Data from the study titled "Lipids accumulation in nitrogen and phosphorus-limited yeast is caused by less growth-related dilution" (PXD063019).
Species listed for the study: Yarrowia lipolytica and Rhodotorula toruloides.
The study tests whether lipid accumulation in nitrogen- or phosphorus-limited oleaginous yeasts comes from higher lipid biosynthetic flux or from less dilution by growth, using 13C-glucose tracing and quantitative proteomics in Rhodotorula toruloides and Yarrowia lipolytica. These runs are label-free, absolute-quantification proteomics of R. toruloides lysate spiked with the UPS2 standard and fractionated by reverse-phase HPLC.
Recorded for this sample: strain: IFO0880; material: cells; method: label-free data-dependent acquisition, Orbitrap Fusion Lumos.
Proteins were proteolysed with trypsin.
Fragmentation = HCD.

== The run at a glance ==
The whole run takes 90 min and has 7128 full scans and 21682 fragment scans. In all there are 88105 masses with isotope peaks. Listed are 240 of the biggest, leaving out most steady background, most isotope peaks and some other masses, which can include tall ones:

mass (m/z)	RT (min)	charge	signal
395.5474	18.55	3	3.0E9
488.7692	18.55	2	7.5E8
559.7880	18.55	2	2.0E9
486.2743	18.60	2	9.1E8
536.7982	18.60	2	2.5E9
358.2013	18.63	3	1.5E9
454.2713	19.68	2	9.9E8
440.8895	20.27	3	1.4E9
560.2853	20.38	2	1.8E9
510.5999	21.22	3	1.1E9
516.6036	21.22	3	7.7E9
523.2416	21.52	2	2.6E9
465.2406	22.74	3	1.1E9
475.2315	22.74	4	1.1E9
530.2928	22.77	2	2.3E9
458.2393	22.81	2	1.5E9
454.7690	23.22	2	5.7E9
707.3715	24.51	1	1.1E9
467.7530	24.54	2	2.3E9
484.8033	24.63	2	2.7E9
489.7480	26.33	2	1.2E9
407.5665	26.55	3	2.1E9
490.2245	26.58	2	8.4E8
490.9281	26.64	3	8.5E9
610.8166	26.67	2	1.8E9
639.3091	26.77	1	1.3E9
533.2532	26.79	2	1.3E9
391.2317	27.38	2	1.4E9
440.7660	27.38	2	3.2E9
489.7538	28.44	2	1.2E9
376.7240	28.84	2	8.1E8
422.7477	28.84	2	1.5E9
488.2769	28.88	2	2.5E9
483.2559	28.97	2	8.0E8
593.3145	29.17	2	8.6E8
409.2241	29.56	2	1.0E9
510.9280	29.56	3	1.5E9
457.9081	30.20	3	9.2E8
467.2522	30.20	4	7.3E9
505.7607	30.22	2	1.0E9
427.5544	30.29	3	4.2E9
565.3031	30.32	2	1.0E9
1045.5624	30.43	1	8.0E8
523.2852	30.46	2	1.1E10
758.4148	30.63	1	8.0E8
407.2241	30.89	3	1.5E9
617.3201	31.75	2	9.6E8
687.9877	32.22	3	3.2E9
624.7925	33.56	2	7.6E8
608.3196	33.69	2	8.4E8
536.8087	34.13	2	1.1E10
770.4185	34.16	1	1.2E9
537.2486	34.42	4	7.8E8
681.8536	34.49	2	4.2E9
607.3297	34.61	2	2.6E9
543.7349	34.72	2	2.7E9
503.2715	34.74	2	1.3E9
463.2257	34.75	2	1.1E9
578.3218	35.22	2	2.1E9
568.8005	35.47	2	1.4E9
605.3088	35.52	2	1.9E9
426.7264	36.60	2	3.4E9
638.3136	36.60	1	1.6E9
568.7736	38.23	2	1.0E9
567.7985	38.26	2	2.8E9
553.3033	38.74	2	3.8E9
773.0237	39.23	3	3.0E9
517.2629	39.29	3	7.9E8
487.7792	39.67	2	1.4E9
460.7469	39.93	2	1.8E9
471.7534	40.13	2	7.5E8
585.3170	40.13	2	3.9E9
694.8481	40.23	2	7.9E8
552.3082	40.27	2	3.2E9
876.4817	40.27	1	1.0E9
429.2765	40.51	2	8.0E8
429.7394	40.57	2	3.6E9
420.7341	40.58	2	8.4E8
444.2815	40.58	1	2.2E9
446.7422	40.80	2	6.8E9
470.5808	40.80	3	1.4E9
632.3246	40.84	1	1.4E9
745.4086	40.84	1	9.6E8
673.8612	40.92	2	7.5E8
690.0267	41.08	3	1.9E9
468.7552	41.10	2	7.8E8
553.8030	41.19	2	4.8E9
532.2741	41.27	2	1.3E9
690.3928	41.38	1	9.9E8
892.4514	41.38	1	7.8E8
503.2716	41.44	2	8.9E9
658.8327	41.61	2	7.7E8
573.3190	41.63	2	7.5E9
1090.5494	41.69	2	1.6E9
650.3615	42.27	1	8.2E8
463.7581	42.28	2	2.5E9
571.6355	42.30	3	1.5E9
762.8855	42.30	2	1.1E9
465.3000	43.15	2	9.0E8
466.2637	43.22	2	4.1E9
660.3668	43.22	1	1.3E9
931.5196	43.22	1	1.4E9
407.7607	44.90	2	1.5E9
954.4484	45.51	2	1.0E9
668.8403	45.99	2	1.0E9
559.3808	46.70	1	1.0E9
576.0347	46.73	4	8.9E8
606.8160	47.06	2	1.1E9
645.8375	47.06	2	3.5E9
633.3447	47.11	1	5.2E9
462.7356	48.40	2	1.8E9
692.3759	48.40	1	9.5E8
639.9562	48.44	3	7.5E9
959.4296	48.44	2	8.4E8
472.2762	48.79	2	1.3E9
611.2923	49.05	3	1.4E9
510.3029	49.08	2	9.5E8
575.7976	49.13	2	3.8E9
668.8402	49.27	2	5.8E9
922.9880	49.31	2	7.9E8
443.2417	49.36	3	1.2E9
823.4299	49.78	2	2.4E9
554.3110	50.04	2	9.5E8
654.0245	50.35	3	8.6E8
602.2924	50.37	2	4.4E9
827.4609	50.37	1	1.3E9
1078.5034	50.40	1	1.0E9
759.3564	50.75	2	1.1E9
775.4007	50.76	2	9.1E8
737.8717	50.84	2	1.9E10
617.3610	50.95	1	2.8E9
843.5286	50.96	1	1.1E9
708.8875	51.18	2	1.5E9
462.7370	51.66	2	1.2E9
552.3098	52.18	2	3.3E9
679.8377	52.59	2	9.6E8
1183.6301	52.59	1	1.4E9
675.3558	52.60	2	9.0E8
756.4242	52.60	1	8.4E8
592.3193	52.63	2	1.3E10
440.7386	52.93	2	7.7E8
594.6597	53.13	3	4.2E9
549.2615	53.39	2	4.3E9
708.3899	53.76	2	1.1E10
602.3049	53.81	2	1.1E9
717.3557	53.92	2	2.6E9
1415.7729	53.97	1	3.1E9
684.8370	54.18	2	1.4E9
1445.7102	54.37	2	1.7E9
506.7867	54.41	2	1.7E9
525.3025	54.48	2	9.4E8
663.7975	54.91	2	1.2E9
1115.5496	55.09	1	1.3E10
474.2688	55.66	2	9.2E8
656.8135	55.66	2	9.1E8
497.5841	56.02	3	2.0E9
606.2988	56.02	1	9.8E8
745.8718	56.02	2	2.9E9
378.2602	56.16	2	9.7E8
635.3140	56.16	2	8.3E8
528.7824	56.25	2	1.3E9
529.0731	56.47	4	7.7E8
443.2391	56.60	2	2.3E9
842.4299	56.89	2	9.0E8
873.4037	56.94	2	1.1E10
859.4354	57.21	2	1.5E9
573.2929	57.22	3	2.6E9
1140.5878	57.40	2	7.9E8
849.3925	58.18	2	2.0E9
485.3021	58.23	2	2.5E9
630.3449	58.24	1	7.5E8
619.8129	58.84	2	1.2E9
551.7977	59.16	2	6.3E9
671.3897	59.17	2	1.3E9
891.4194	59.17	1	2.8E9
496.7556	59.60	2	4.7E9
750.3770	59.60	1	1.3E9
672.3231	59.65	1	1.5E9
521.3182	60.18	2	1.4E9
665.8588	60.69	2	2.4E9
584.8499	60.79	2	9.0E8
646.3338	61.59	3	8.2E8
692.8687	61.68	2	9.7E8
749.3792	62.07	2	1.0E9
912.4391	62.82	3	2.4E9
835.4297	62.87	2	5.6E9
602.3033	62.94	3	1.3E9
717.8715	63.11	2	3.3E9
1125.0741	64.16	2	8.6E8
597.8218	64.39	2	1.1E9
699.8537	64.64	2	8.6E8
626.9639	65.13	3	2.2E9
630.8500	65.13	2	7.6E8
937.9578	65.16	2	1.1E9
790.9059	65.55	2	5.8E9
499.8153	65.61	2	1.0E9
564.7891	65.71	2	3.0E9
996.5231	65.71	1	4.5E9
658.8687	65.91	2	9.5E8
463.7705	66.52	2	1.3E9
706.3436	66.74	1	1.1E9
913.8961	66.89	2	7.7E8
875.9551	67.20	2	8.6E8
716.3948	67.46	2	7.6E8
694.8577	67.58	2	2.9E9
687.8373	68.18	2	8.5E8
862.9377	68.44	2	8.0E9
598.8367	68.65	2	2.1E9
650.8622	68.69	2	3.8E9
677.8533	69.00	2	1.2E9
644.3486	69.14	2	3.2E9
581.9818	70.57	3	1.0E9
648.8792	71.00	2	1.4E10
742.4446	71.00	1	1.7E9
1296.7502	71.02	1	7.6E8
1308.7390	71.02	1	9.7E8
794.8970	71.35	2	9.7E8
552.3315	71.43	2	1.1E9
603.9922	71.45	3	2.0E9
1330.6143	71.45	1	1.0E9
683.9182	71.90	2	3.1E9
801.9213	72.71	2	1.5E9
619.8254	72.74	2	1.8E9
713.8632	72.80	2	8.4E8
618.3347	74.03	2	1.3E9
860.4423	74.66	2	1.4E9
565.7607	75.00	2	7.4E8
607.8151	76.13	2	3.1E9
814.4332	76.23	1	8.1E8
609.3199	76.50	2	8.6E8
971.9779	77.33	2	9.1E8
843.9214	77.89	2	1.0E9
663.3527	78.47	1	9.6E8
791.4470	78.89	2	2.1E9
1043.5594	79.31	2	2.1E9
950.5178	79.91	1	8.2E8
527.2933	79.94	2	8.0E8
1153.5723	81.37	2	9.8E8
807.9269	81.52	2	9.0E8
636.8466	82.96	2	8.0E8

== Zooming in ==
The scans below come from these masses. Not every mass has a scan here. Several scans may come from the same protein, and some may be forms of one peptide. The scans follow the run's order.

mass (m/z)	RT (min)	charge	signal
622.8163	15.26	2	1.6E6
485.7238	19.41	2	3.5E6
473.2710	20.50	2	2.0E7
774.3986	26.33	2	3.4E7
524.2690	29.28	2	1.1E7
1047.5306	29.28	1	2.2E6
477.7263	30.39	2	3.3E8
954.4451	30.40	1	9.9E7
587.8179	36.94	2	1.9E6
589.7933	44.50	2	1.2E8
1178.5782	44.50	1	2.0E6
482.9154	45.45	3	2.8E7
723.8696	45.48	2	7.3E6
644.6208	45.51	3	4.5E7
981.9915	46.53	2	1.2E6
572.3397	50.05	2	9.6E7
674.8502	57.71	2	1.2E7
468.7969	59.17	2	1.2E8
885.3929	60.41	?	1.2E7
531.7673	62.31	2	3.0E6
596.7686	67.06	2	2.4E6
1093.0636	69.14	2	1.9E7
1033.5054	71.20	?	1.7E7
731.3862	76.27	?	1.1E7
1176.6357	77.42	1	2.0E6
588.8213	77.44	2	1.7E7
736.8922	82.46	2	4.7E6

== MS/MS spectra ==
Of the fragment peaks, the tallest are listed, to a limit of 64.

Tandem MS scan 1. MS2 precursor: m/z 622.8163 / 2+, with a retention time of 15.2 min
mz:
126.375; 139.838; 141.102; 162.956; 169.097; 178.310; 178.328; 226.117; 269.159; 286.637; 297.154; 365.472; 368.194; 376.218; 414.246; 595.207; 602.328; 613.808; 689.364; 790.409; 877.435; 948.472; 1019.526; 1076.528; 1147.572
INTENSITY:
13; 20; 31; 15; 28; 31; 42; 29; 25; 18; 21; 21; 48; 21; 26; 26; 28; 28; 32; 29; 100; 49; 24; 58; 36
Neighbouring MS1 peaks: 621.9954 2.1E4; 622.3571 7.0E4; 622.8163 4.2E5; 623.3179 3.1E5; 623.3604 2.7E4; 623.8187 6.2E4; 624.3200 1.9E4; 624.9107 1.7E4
Peak identities:
y4	414.246
y6	602.328
y7	689.364
y8	790.409
y9	877.435
y10	948.472
y11	1019.526
y12	1076.528
y13	1147.572
b2	169.097
b3	226.117
b4	297.154
b5	368.194
a2	141.102
a4	269.159
p-H2O(2+)	613.808
Leading candidate: PAGAASTSSTPAAR
Estimated confidence: secure
Source protein: Ubiquilin (AAT19DRAFT_15914, A0A2T0A562)

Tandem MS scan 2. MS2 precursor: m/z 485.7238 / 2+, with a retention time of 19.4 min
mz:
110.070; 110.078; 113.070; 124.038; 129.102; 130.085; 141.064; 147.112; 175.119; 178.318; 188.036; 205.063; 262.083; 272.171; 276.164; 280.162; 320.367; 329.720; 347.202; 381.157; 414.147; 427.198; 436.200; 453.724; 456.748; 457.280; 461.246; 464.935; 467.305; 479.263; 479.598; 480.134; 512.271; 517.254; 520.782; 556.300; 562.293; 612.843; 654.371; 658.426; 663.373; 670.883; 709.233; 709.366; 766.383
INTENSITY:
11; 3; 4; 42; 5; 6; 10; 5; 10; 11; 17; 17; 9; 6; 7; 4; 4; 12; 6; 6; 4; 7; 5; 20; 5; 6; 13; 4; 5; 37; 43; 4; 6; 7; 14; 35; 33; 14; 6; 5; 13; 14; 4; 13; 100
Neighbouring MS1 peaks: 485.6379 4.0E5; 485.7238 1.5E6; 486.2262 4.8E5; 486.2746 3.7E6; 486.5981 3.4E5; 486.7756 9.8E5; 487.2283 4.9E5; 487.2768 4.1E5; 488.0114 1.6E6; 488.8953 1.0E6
Peak identities:
y1	175.119
y2	276.164
y3	347.202
y4	461.246
y5	562.293
y6	709.366
y7	766.383
b2	205.063
b3	262.083
b2-CH4SO	141.064
p-CH4SO(2+)	453.724
Leading candidate: GM(ox)GFTNATR
Estimated confidence: secure
Source protein: Ubiquilin (AAT19DRAFT_15914, A0A2T0A562)

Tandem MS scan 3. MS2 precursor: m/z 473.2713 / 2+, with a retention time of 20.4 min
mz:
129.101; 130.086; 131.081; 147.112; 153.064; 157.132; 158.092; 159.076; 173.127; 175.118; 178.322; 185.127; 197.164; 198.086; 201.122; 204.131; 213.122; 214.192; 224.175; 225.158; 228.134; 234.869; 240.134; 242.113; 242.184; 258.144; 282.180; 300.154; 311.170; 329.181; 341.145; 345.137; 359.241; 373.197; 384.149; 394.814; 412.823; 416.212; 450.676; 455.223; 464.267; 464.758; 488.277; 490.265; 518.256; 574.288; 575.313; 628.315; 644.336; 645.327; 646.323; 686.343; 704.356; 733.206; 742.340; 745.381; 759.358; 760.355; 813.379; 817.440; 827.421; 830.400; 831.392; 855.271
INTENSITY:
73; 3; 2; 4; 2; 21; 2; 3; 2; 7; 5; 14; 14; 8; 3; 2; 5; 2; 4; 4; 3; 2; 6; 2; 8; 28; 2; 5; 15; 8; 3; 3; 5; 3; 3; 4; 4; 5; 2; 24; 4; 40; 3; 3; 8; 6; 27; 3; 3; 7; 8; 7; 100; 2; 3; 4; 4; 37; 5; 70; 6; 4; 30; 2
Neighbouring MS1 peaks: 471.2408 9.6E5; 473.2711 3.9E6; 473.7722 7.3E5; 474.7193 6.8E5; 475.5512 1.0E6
Peak identities:
y1	175.118
y3	359.241
y4	488.277
y5	575.313
y6	704.356
y7	817.440
b2	242.184
y1-NH3	158.092
y6-H2O	686.343
b2-H2O	224.175
b2-NH3	225.158
a2	214.192
p-H2O(2+)	464.267
p-NH3(2+)	464.758
int LA-CO	157.132
int LA	185.127
Leading candidate: KIESELAR
Estimated confidence: secure
Source protein: Uncharacterized protein (FGENESH: predicted gene_5.106, A0A0K3CDS1)

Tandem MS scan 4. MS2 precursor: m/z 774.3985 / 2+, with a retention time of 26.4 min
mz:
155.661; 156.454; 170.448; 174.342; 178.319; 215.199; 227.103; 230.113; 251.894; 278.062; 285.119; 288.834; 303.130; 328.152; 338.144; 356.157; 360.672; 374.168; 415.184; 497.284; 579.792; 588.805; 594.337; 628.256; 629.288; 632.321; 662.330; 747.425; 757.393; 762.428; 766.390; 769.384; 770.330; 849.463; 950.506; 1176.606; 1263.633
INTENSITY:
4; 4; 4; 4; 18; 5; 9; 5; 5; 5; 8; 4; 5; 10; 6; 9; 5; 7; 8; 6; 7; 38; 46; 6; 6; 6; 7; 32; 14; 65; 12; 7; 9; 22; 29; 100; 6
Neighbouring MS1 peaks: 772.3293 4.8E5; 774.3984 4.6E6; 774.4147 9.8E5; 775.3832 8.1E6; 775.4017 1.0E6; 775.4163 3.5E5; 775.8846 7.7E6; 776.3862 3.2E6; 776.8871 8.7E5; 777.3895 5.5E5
Peak identities: no ion series assigned
Leading candidate: no confident match
Part of the spectrum fits: AASGSPETSPAPPGPAR [z=2] - b3 230.113, b5 374.168, y5 497.284, y6 594.337, y8 762.428, y9 849.463, y10 950.506, y12 1176.606, y13 1263.633

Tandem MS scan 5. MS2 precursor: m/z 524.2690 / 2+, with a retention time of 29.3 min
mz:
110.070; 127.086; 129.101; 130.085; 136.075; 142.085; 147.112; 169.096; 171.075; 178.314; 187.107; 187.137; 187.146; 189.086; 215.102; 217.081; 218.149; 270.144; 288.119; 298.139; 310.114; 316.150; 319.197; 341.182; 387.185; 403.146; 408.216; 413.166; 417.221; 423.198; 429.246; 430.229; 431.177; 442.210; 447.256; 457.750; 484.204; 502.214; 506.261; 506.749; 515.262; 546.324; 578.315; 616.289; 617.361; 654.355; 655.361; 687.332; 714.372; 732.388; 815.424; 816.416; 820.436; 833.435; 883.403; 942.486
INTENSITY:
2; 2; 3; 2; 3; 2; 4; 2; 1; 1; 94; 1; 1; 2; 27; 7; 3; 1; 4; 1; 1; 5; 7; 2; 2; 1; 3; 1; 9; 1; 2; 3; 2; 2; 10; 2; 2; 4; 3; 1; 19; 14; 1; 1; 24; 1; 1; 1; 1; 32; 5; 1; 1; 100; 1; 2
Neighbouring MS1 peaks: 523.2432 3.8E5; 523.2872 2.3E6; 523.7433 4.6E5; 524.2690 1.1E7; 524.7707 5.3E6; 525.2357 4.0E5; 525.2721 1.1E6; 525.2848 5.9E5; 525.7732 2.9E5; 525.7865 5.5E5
Peak identities:
y1	147.112
y2	218.149
y3	319.197
y4	447.256
y5	546.324
y6	617.361
y7	732.388
y8	833.435
y8(2+)	417.221
b2	215.102
b3	316.150
b4	431.177
b5	502.214
y1-H2O	129.101
y1-NH3	130.085
y4-H2O	429.246
y4-NH3	430.229
y7-H2O	714.372
y8-H2O	815.424
y8-NH3	816.416
y8-H2O(2+)	408.216
y9-H2O(2+)	457.750
b3-H2O	298.139
b4-H2O	413.166
b5-H2O	484.204
a2	187.107
p-H2O(2+)	515.262
int TD-CO	189.086
int TD	217.081
int TDA	288.119
int VTDA	387.185
Leading candidate: DVTDAVQTAK
Estimated confidence: secure
Source protein: Uncharacterized protein (FGENESH: predicted gene_5.106, A0A0K3CDS1)

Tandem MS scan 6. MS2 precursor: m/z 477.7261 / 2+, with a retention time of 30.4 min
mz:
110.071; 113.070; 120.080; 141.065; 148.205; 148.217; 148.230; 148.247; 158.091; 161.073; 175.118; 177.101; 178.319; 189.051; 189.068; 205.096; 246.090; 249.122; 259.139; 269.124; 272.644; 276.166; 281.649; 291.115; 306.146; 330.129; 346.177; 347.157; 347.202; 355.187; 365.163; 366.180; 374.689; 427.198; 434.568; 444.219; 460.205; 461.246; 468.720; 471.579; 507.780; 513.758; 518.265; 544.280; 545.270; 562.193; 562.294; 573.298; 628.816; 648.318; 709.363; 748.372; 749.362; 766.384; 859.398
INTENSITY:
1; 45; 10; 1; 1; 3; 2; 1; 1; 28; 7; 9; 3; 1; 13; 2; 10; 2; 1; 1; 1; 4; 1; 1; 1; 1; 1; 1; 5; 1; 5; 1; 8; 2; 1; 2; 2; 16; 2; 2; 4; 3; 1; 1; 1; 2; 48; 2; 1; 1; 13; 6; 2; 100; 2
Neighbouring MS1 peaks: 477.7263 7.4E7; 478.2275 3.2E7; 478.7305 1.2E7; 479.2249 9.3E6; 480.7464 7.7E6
Against scan 2, the neutral mass is about 16.00 Da lighter. Shared peaks include scan 2's y1, y2, y3, y4, y5, y6 and y7. Shifted by that mass: that scan's b2 to 189.068, b3 to 246.090.
Peak identities:
y1	175.118
y2	276.166
y3	347.202
y4	461.246
y5	562.294
y5(2+)	281.649
y6	709.363
y6(2+)	355.187
y7	766.384
b2	189.068
b3	246.090
y1-NH3	158.091
y2-NH3	259.139
y4-NH3	444.219
y5-H2O	544.280
y5-NH3	545.270
y5-H2O(2+)	272.644
y6-H2O(2+)	346.177
y7-H2O	748.372
y7-NH3	749.362
y7-H2O(2+)	374.689
a2	161.073
p-H2O(2+)	468.720
int GF-CO	177.101
int GF	205.096
int FT	249.122
int GFT	306.146
immonium F	120.080
Leading candidate: GMGFTNATR
Estimated confidence: secure
Source protein: Ubiquilin (AAT19DRAFT_15914, A0A2T0A562)

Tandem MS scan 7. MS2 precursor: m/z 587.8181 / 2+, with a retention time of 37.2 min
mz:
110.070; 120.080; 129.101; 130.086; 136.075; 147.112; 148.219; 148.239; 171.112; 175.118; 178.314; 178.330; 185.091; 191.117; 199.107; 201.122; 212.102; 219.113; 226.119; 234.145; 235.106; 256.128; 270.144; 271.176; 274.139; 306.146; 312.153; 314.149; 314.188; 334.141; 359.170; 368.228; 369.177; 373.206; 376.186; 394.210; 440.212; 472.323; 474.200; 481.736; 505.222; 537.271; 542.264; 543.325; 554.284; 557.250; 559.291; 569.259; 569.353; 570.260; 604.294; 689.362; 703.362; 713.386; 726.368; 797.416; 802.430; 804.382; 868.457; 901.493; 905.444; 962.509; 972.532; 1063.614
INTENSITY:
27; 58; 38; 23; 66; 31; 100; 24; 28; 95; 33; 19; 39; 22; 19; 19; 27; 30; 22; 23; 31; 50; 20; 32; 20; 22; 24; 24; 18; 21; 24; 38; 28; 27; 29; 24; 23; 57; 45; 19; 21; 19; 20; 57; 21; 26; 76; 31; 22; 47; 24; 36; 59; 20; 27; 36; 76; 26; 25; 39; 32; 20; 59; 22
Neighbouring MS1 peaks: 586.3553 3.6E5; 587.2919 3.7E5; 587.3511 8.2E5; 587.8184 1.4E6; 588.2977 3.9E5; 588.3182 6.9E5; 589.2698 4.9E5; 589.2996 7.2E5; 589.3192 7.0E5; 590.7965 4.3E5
Peak identities:
y1	147.112
y4	376.186
y5	505.222
y6	604.294
y7	703.362
y8	802.430
y9	901.493
y10	972.532
b3	274.139
b4	373.206
y1-H2O	129.101
y1-NH3	130.086
b2-H2O	185.091
b3-H2O	256.128
Leading candidate: TTAVVVVEGDGK
Estimated confidence: secure
Source protein: Uncharacterized protein (FGENESH: predicted gene_5.106, A0A0K3CDS1)

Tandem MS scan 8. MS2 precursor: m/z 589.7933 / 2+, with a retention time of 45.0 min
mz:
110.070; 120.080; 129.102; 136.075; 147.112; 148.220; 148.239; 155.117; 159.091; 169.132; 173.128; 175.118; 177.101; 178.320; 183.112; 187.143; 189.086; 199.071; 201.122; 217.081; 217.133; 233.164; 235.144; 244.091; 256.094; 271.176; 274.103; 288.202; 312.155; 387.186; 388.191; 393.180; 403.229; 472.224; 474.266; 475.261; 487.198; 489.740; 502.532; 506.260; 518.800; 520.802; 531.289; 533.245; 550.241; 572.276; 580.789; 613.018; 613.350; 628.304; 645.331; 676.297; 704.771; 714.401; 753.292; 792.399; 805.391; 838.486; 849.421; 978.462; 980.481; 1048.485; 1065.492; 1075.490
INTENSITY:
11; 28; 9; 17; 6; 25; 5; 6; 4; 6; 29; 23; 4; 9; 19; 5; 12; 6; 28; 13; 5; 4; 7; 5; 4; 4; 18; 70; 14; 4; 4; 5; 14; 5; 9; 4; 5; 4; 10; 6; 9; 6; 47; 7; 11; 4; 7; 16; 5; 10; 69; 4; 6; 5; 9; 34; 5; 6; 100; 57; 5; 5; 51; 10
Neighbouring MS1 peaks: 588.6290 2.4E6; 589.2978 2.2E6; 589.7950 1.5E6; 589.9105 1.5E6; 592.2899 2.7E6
Peak identities:
y1	175.118
y2	288.202
y3	403.229
y4	474.266
y5	531.289
y6	645.331
y7	792.399
y8	849.421
y9	978.462
y9(2+)	489.740
y10	1065.492
y10(2+)	533.245
b2	201.122
b4	387.186
y2-NH3	271.176
y6-NH3	628.304
y7-NH3(2+)	388.191
b2-H2O	183.112
b3-H2O	312.155
a2	173.128
p-H2O(2+)	580.789
int SE-CO	189.086
int SE-H2O	199.071
int SE	217.081
int GAD	244.091
int SEG-H2O	256.094
int SEG	274.103
immonium F	120.080
Leading candidate: LSEGFNGADLR
Estimated confidence: secure
Source protein: ATP-dependent 26S proteasome regulatory subunit (FGENESH: predicted gene_7.338, A0A0K3CHI5)

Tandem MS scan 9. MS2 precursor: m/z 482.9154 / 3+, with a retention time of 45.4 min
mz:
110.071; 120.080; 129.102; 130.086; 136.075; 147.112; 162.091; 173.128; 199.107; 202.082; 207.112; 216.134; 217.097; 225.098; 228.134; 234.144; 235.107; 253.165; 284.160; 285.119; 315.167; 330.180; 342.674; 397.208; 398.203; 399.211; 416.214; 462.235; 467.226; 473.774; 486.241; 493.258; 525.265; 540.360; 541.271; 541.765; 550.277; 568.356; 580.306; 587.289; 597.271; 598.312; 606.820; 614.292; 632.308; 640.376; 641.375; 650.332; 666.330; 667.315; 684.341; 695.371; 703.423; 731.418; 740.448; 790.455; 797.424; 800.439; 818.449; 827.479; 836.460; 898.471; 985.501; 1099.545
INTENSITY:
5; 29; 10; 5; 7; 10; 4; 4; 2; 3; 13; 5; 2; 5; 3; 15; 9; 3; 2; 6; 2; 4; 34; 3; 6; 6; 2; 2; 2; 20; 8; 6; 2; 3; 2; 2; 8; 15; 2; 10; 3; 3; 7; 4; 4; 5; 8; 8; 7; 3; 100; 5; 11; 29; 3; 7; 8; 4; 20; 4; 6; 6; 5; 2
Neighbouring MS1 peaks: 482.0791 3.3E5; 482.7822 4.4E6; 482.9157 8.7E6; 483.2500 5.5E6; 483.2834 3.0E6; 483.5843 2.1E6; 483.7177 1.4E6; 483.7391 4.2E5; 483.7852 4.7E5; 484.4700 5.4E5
Peak identities:
y3	399.211
y4	486.241
y5	587.289
y6	684.341
y6(2+)	342.674
y7	797.424
y8	898.471
y9	985.501
y9(2+)	493.258
y10	1099.545
y10(2+)	550.277
y11(2+)	606.820
y12(2+)	650.332
b2	235.107
b4	462.235
y6-H2O	666.330
y6-NH3	667.315
y10-H2O(2+)	541.271
y10-NH3(2+)	541.765
y11-NH3(2+)	598.312
b2-H2O	217.097
b3-H2O	330.180
b6-H2O	632.308
a2	207.112
int PT	199.107
int NS	202.082
int SH	225.098
int LN	228.134
int SLN	315.167
int LNST	416.214
immonium H	110.071
immonium F	120.080
Leading candidate: FSLNSTIPTSHSR
Estimated confidence: secure
Source protein: Probable cytosolic iron-sulfur protein assembly protein 1 (FGENESH: predicted gene_3.421, A0A0K3C8P4)

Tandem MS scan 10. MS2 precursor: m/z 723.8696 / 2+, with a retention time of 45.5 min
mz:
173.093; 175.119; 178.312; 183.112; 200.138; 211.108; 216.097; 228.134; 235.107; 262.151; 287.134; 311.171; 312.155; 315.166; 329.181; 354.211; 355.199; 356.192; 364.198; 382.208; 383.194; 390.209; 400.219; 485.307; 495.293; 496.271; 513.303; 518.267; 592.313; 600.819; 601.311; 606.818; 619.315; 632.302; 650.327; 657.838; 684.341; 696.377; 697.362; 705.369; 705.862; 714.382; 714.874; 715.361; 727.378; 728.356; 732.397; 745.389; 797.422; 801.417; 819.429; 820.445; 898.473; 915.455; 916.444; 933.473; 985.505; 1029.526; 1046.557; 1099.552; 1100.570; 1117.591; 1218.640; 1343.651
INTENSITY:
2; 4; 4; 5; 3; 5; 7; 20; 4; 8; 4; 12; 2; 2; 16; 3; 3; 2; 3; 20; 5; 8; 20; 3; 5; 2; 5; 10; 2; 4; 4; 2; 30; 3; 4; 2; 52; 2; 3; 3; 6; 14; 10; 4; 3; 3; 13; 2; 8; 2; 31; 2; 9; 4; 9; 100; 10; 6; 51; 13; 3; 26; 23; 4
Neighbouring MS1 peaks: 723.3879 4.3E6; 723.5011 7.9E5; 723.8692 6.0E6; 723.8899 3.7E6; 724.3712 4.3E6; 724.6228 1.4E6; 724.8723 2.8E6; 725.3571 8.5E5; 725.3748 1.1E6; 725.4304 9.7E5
The same neutral mass as scan 9, in a different charge state and at about the same time. Shared peaks include that scan's b2, y6, y7, y8, y9, y10 and y11(2+).
Peak identities:
y1	175.119
y2	262.151
y6	684.341
y7	797.422
y8	898.473
y9	985.505
y10	1099.552
y11(2+)	606.818
b2	235.107
y7-H2O(2+)	390.209
b6-H2O	632.302
b7-H2O	745.389
p-NH3(2+)	715.361
int SLN	315.166
Leading candidate: FSLNSTIPTSHSR
Estimated confidence: secure
Source protein: Probable cytosolic iron-sulfur protein assembly protein 1 (FGENESH: predicted gene_3.421, A0A0K3C8P4)

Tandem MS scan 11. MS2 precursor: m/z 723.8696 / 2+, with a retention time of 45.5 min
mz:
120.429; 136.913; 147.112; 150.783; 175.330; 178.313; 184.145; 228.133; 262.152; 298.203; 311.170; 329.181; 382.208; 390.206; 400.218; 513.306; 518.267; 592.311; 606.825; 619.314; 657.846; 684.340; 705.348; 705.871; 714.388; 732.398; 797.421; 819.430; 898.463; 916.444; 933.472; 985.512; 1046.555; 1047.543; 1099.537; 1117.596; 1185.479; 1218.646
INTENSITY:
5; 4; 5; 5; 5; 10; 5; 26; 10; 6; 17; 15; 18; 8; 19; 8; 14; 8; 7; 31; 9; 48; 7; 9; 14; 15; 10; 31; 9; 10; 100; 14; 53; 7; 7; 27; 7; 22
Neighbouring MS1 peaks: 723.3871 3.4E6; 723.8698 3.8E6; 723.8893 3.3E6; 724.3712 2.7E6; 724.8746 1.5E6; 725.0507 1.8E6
The same precursor as scan 10 and at about the same time. The peaks in common include scan 10's y2, y6, y7, y8, y9, y10 and y11(2+).
Peak identities:
y2	262.152
y6	684.340
y7	797.421
y8	898.463
y9	985.512
y10	1099.537
y11(2+)	606.825
y7-H2O(2+)	390.206
Leading candidate: FSLNSTIPTSHSR
Estimated confidence: secure
Source protein: Probable cytosolic iron-sulfur protein assembly protein 1 (FGENESH: predicted gene_3.421, A0A0K3C8P4)

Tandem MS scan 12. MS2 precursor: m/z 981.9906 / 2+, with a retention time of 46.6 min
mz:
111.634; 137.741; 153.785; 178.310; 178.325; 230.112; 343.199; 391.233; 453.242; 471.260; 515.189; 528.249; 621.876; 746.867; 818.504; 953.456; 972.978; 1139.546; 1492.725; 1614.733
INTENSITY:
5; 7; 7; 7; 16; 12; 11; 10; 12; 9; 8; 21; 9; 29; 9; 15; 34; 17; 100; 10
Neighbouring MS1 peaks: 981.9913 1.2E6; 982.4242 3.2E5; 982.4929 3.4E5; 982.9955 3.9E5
Peak identities:
y3	391.233
y9	953.456
y11	1139.546
y14	1492.725
y14(2+)	746.867
b2	230.112
b3	343.199
b4	471.260
b4-H2O	453.242
p-H2O(2+)	972.978
Leading candidate: QTLQPQQSVSASTSEPFK
Estimated confidence: probable
Source protein: Rab-GTPase-TBC domain-domain containing protein (AAT19DRAFT_8961, A0A2T0AIR4)

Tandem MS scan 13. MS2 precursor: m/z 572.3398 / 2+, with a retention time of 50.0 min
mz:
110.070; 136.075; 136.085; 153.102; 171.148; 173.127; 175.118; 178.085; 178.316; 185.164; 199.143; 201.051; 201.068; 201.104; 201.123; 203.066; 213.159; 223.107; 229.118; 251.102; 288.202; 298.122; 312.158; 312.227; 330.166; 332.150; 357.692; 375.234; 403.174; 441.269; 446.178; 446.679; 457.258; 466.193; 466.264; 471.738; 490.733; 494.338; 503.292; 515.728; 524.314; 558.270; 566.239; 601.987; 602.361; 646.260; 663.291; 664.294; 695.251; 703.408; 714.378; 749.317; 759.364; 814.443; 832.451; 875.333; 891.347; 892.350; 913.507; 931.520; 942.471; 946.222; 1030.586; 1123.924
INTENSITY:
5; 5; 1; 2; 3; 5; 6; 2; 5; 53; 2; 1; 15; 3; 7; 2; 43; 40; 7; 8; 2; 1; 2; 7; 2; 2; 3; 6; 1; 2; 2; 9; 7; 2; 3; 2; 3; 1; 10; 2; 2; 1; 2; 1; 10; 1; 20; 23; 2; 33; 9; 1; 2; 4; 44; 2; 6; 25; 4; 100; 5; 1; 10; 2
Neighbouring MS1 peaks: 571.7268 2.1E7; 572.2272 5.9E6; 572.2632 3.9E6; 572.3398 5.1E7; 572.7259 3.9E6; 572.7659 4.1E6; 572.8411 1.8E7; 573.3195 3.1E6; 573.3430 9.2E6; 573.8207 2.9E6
Peak identities:
y1	175.118
y2	288.202
y3	375.234
y4	503.292
y5	602.361
y6	703.408
y7	832.451
y8	931.520
y8(2+)	466.264
y9	1030.586
b2	213.159
b3	312.227
b4	441.269
y7-H2O	814.443
y8-H2O	913.507
y8-H2O(2+)	457.258
a2	185.164
int VV-CO	171.148
int TV-CO	173.127
int VV	199.143
int TV	201.123
int VE	229.118
int VET	330.166
Leading candidate: IVVETVQSLR
Estimated confidence: secure
Source protein: BY PROTMAP: gi|472581377|gb|EMS19116.1| condensin complex subunit 3 [Rhodosporidium toruloides NP11] gi|647395435|emb|CDR36846.1| RHTO0S02e07602g1_1 [Rhodosporidium toruloides] (FGENESH: predicted gene_8.255, A0A0K3CFN8)

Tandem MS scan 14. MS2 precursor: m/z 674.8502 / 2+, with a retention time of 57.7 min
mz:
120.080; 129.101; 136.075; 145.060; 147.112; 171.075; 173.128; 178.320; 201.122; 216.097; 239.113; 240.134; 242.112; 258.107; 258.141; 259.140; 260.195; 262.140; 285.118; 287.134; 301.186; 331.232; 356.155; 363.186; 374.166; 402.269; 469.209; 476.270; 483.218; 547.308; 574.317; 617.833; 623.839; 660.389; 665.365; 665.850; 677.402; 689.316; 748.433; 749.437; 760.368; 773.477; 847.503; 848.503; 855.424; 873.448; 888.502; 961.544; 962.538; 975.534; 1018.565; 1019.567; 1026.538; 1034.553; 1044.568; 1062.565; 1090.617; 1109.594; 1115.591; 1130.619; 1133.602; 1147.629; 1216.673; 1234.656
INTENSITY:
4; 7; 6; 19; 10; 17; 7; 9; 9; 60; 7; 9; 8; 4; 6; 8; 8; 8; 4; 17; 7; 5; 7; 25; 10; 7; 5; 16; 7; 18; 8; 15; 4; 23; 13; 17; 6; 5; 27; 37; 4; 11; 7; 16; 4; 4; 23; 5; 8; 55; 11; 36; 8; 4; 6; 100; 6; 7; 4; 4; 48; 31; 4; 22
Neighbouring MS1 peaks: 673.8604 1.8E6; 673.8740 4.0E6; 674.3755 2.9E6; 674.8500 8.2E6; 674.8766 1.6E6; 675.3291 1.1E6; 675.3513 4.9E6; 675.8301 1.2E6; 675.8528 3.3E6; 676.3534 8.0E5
Peak identities:
y1	147.112
y2	262.140
y3	363.186
y4	476.270
y5	547.308
y6	660.389
y7	773.477
y8	888.502
y9	975.534
y10	1062.565
y11	1133.602
b2	145.060
b3	216.097
b4	287.134
b5	374.166
b8	689.316
y1-H2O	129.101
y11-H2O	1115.591
b5-H2O	356.155
b10-H2O	855.424
a4	259.140
p-H2O(2+)	665.850
Leading candidate: SGAASSDILALTDK
Estimated confidence: secure
Source protein: cysteine--tRNA ligase (FGENESH: predicted gene_11.147, A0A0K3CMW0)

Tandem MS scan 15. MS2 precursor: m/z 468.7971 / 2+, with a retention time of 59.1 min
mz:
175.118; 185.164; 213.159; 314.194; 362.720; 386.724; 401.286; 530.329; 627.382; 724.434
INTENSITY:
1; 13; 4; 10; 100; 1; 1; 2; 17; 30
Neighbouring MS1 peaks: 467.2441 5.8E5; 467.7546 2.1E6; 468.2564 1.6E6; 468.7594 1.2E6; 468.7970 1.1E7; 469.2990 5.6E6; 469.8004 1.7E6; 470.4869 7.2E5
Peak identities:
y1	175.118
y3	401.286
y4	530.329
y5	627.382
y5(2+)	314.194
y6	724.434
y6(2+)	362.720
b2	213.159
a2	185.164
Leading candidate: LVPPEILR
Estimated confidence: uncertain
Also possible: LVPPELLR - outside chance
The sequence fits with Ile and with Leu.
Source protein: cysteine--tRNA ligase (FGENESH: predicted gene_11.147, A0A0K3CMW0)

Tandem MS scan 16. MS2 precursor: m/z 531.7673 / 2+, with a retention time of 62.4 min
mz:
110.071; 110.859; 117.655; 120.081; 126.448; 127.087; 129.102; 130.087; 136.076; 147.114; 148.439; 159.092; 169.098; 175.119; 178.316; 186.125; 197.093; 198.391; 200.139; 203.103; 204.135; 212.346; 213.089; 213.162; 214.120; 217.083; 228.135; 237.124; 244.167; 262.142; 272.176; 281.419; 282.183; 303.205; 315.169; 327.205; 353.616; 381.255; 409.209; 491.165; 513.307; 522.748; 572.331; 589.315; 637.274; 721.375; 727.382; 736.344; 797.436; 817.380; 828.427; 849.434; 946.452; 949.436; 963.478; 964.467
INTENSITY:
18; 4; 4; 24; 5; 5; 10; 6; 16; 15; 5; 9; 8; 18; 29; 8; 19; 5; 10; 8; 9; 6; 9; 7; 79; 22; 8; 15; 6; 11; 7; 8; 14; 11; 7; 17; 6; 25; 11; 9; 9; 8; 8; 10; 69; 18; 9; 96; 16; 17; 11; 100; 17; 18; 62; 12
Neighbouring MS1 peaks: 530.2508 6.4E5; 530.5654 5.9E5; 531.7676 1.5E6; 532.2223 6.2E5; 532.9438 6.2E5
Peak identities:
y1	147.114
y2	262.142
y3	409.209
y4	637.274
y5	736.344
y6	849.434
y7	963.478
b2	214.120
b3	327.205
y1-H2O	129.102
y1-NH3	130.087
y7-NH3	946.452
b2-NH3	197.093
a2	186.125
int NI-CO	200.139
int IV	213.162
int NI	228.135
int C(nem)FD	491.165
immonium F	120.081
Leading candidate: VNIVC(nem)FDK
Estimated confidence: secure
Source protein: Cation-transporting ATPase (AAT19DRAFT_16275, A0A2T0A679)

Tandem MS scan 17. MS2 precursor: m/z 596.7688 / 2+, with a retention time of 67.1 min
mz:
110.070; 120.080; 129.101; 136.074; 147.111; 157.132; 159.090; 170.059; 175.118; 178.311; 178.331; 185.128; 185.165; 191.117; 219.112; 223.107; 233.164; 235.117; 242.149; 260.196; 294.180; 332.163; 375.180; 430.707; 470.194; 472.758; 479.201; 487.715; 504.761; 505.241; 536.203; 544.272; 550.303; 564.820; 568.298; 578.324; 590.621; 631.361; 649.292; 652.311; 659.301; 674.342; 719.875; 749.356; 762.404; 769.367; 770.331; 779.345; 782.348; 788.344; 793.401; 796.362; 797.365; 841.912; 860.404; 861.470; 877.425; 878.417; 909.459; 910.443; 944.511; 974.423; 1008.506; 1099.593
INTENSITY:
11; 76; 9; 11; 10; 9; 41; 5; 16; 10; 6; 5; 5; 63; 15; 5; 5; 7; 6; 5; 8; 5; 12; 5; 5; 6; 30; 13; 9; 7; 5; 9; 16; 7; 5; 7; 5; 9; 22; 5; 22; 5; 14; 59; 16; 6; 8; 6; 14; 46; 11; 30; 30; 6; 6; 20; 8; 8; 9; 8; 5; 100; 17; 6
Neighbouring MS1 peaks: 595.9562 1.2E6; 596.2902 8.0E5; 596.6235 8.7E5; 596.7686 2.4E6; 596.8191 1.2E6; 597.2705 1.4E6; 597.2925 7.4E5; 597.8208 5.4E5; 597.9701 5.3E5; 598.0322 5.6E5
Peak identities:
y1	147.111
y2	294.180
y4	544.272
y5	659.301
y6	788.344
y7	974.423
y7(2+)	487.715
b2	219.112
y1-H2O	129.101
y6-H2O	770.331
y7-NH3(2+)	479.201
a2	191.117
immonium F	120.080
immonium Y	136.074
immonium W	159.090
Leading candidate: AFWEDSYFK
Estimated confidence: secure
Source protein: cysteine--tRNA ligase (FGENESH: predicted gene_11.147, A0A0K3CMW0)

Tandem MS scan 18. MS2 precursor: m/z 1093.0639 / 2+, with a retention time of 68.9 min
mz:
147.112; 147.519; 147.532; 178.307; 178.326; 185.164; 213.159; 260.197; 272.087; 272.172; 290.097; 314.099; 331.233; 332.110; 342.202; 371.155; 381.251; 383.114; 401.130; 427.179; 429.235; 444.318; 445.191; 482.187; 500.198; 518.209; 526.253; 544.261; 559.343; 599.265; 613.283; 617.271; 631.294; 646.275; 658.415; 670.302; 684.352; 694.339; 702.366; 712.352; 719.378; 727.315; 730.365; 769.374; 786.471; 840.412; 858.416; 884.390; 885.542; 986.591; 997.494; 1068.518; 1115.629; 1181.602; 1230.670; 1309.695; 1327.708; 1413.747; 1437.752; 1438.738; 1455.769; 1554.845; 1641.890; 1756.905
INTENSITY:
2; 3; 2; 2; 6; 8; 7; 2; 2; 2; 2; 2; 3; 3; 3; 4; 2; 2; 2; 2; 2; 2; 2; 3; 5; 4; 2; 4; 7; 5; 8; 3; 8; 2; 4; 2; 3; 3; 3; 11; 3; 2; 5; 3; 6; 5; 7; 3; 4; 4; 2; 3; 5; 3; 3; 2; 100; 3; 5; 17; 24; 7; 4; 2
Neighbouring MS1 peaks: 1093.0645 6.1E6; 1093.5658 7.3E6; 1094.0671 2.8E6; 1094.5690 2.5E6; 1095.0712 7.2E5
Peak identities:
y1	147.112
y2	260.197
y3	331.233
y4	444.318
y5	559.343
y6	658.415
y7	786.471
y8	885.542
y9	986.591
y10	1115.629
y11	1230.670
y12	1327.708
y13	1455.769
y14	1554.845
y16	1756.905
b2	213.159
b3	342.202
b4	429.235
b5	544.261
b6	631.294
b7	730.365
b8	858.416
y12-H2O	1309.695
y13-H2O	1437.752
y13-NH3	1438.738
y13-H2O(2+)	719.378
b5-H2O	526.253
b6-H2O	613.283
b7-H2O	712.352
b8-H2O	840.412
a2	185.164
a7	702.366
int SDS-H2O	272.087
int SDS	290.097
int ESD-H2O	314.099
int ESD	332.110
int IESD	445.191
int PDETVQ	670.302
Leading candidate: VIESDSVQPDETVQVDLALK
Estimated confidence: secure
Source protein: BY PROTMAP: gi|472581377|gb|EMS19116.1| condensin complex subunit 3 [Rhodosporidium toruloides NP11] gi|647395435|emb|CDR36846.1| RHTO0S02e07602g1_1 [Rhodosporidium toruloides] (FGENESH: predicted gene_8.255, A0A0K3CFN8)

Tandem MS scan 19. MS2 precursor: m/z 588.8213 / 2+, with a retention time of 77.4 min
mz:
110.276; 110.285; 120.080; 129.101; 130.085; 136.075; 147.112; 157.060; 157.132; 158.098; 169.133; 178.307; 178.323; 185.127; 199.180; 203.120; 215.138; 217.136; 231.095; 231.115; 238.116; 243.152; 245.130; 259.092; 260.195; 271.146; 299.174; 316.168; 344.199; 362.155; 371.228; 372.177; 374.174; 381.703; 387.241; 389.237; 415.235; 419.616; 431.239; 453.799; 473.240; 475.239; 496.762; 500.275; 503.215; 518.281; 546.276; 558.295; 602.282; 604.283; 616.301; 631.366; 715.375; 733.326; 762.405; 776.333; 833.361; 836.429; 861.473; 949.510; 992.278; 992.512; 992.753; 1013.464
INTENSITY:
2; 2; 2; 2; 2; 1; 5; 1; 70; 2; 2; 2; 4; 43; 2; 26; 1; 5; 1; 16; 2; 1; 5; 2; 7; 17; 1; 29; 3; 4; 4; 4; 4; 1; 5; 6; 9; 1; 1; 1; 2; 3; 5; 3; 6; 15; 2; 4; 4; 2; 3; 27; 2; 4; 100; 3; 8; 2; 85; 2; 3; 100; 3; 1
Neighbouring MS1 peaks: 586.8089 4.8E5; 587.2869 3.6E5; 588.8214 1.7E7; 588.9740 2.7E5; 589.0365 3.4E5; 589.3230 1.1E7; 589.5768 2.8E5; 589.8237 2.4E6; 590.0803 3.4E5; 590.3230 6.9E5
Peak identities:
y1	147.112
y2	260.195
y3	389.237
y4	518.281
y5	631.366
y6	762.405
y6(2+)	381.703
y7	861.473
y7(2+)	431.239
y8	992.512
y8(2+)	496.762
b2	185.127
b3	316.168
b4	415.235
b5	546.276
y1-H2O	129.101
y1-NH3	130.085
y3-H2O	371.228
y4-H2O	500.275
a2	157.132
a4	387.241
int MV-CO	203.120
int LM-CO	217.136
int EE-CO	231.095
int MV	231.115
int LM	245.130
int EE	259.092
int LMV	344.199
int MVM	362.155
int IEE	372.177
int MIE	374.174
int VMIE	473.240
int LMVM	475.239
int MIEE	503.215
Leading candidate: ALMVMIEELK
Estimated confidence: secure
Source protein: BY PROTMAP: gi|472581377|gb|EMS19116.1| condensin complex subunit 3 [Rhodosporidium toruloides NP11] gi|647395435|emb|CDR36846.1| RHTO0S02e07602g1_1 [Rhodosporidium toruloides] (FGENESH: predicted gene_8.255, A0A0K3CFN8)

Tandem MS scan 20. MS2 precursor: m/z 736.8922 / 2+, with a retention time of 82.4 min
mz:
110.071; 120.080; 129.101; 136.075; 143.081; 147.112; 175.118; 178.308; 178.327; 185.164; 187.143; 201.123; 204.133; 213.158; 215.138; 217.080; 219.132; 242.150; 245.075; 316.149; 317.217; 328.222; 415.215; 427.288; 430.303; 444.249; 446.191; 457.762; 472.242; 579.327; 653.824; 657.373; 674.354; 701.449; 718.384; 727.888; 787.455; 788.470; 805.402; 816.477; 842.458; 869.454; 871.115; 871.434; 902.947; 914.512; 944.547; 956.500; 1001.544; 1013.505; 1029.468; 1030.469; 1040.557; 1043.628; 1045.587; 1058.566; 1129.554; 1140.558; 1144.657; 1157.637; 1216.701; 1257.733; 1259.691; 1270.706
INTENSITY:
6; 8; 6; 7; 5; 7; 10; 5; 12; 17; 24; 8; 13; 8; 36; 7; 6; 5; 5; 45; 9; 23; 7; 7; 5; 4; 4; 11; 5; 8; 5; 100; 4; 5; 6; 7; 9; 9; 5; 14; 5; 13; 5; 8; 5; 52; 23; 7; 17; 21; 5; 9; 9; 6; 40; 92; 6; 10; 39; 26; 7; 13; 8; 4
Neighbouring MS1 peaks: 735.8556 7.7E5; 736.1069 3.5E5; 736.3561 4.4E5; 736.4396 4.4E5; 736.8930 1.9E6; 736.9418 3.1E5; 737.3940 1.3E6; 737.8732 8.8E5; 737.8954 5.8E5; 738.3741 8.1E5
Peak identities: no ion series assigned
Leading candidate: unassigned

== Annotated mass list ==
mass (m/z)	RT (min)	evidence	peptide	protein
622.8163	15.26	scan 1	PAGAASTSSTPAAR	Ubiquilin (A0A2T0A562)
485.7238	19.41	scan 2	GM(ox)GFTNATR	Ubiquilin (A0A2T0A562)
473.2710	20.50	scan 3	KIESELAR	Uncharacterized protein (A0A0K3CDS1)
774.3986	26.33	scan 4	unknown	-
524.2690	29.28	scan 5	DVTDAVQTAK	Uncharacterized protein (A0A0K3CDS1)
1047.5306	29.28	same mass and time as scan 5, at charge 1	DVTDAVQTAK	Uncharacterized protein (A0A0K3CDS1)
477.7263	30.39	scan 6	GMGFTNATR	Ubiquilin (A0A2T0A562)
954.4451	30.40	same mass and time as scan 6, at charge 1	GMGFTNATR	Ubiquilin (A0A2T0A562)
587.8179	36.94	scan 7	TTAVVVVEGDGK	Uncharacterized protein (A0A0K3CDS1)
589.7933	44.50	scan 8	LSEGFNGADLR	ATP-dependent 26S proteasome regulatory subunit (A0A0K3CHI5)
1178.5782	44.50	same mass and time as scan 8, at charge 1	LSEGFNGADLR	ATP-dependent 26S proteasome regulatory subunit (A0A0K3CHI5)
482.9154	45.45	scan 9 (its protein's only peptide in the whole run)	FSLNSTIPTSHSR	Probable cytosolic iron-sulfur protein assembly protein 1 (A0A0K3C8P4) (rests on one peptide)
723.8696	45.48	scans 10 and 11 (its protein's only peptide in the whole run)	FSLNSTIPTSHSR	Probable cytosolic iron-sulfur protein assembly protein 1 (A0A0K3C8P4) (rests on one peptide)
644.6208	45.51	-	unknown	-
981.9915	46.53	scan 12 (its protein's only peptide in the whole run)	QTLQPQQSVSASTSEPFK	Rab-GTPase-TBC domain-domain containing protein (A0A2T0AIR4) (rests on one peptide)
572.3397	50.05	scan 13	IVVETVQSLR	BY PROTMAP: gi|472581377|gb|EMS19116.1| condensin complex subunit 3 [Rhodosporidium toruloides NP11] gi|647395435|emb|CDR36846.1| RHTO0S02e07602g1_1 [Rhodosporidium toruloides] (A0A0K3CFN8)
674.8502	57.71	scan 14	SGAASSDILALTDK	cysteine--tRNA ligase (A0A0K3CMW0)
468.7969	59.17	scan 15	LVPPEILR (I or L uncertain)	cysteine--tRNA ligase (A0A0K3CMW0)
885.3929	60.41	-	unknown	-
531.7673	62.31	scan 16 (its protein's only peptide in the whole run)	VNIVC(nem)FDK	Cation-transporting ATPase (A0A2T0A679) (rests on one peptide)
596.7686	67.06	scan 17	AFWEDSYFK	cysteine--tRNA ligase (A0A0K3CMW0)
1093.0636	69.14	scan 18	VIESDSVQPDETVQVDLALK	BY PROTMAP: gi|472581377|gb|EMS19116.1| condensin complex subunit 3 [Rhodosporidium toruloides NP11] gi|647395435|emb|CDR36846.1| RHTO0S02e07602g1_1 [Rhodosporidium toruloides] (A0A0K3CFN8)
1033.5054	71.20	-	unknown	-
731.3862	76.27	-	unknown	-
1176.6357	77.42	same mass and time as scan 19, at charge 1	ALMVMIEELK	BY PROTMAP: gi|472581377|gb|EMS19116.1| condensin complex subunit 3 [Rhodosporidium toruloides NP11] gi|647395435|emb|CDR36846.1| RHTO0S02e07602g1_1 [Rhodosporidium toruloides] (A0A0K3CFN8)
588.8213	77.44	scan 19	ALMVMIEELK	BY PROTMAP: gi|472581377|gb|EMS19116.1| condensin complex subunit 3 [Rhodosporidium toruloides NP11] gi|647395435|emb|CDR36846.1| RHTO0S02e07602g1_1 [Rhodosporidium toruloides] (A0A0K3CFN8)
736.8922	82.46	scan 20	unknown	-

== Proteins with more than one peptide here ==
- Scans 1, 2 and 6: 2 peptides of Ubiquilin (AAT19DRAFT_15914, A0A2T0A562). These scans cover residues 116-129 and 374-382 of its 406 residues.
- Scans 3, 5 and 7: 3 peptides of Uncharacterized protein (FGENESH: predicted gene_5.106, A0A0K3CDS1). These scans cover residues 865-872, 1101-1112 and 1393-1402 of its 1559 residues.
- Scans 13, 18 and 19: 3 peptides of BY PROTMAP: gi|472581377|gb|EMS19116.1| condensin complex subunit 3 [Rhodosporidium toruloides NP11] gi|647395435|emb|CDR36846.1| RHTO0S02e07602g1_1 [Rhodosporidium toruloides] (FGENESH: predicted gene_8.255, A0A0K3CFN8). These scans cover residues 510-519, 814-833 and 870-879 of its 959 residues.
- Scans 14, 15 and 17: 3 peptides of cysteine--tRNA ligase (FGENESH: predicted gene_11.147, A0A0K3CMW0). These scans cover residues 233-241, 635-648 and 673-680 of its 779 residues.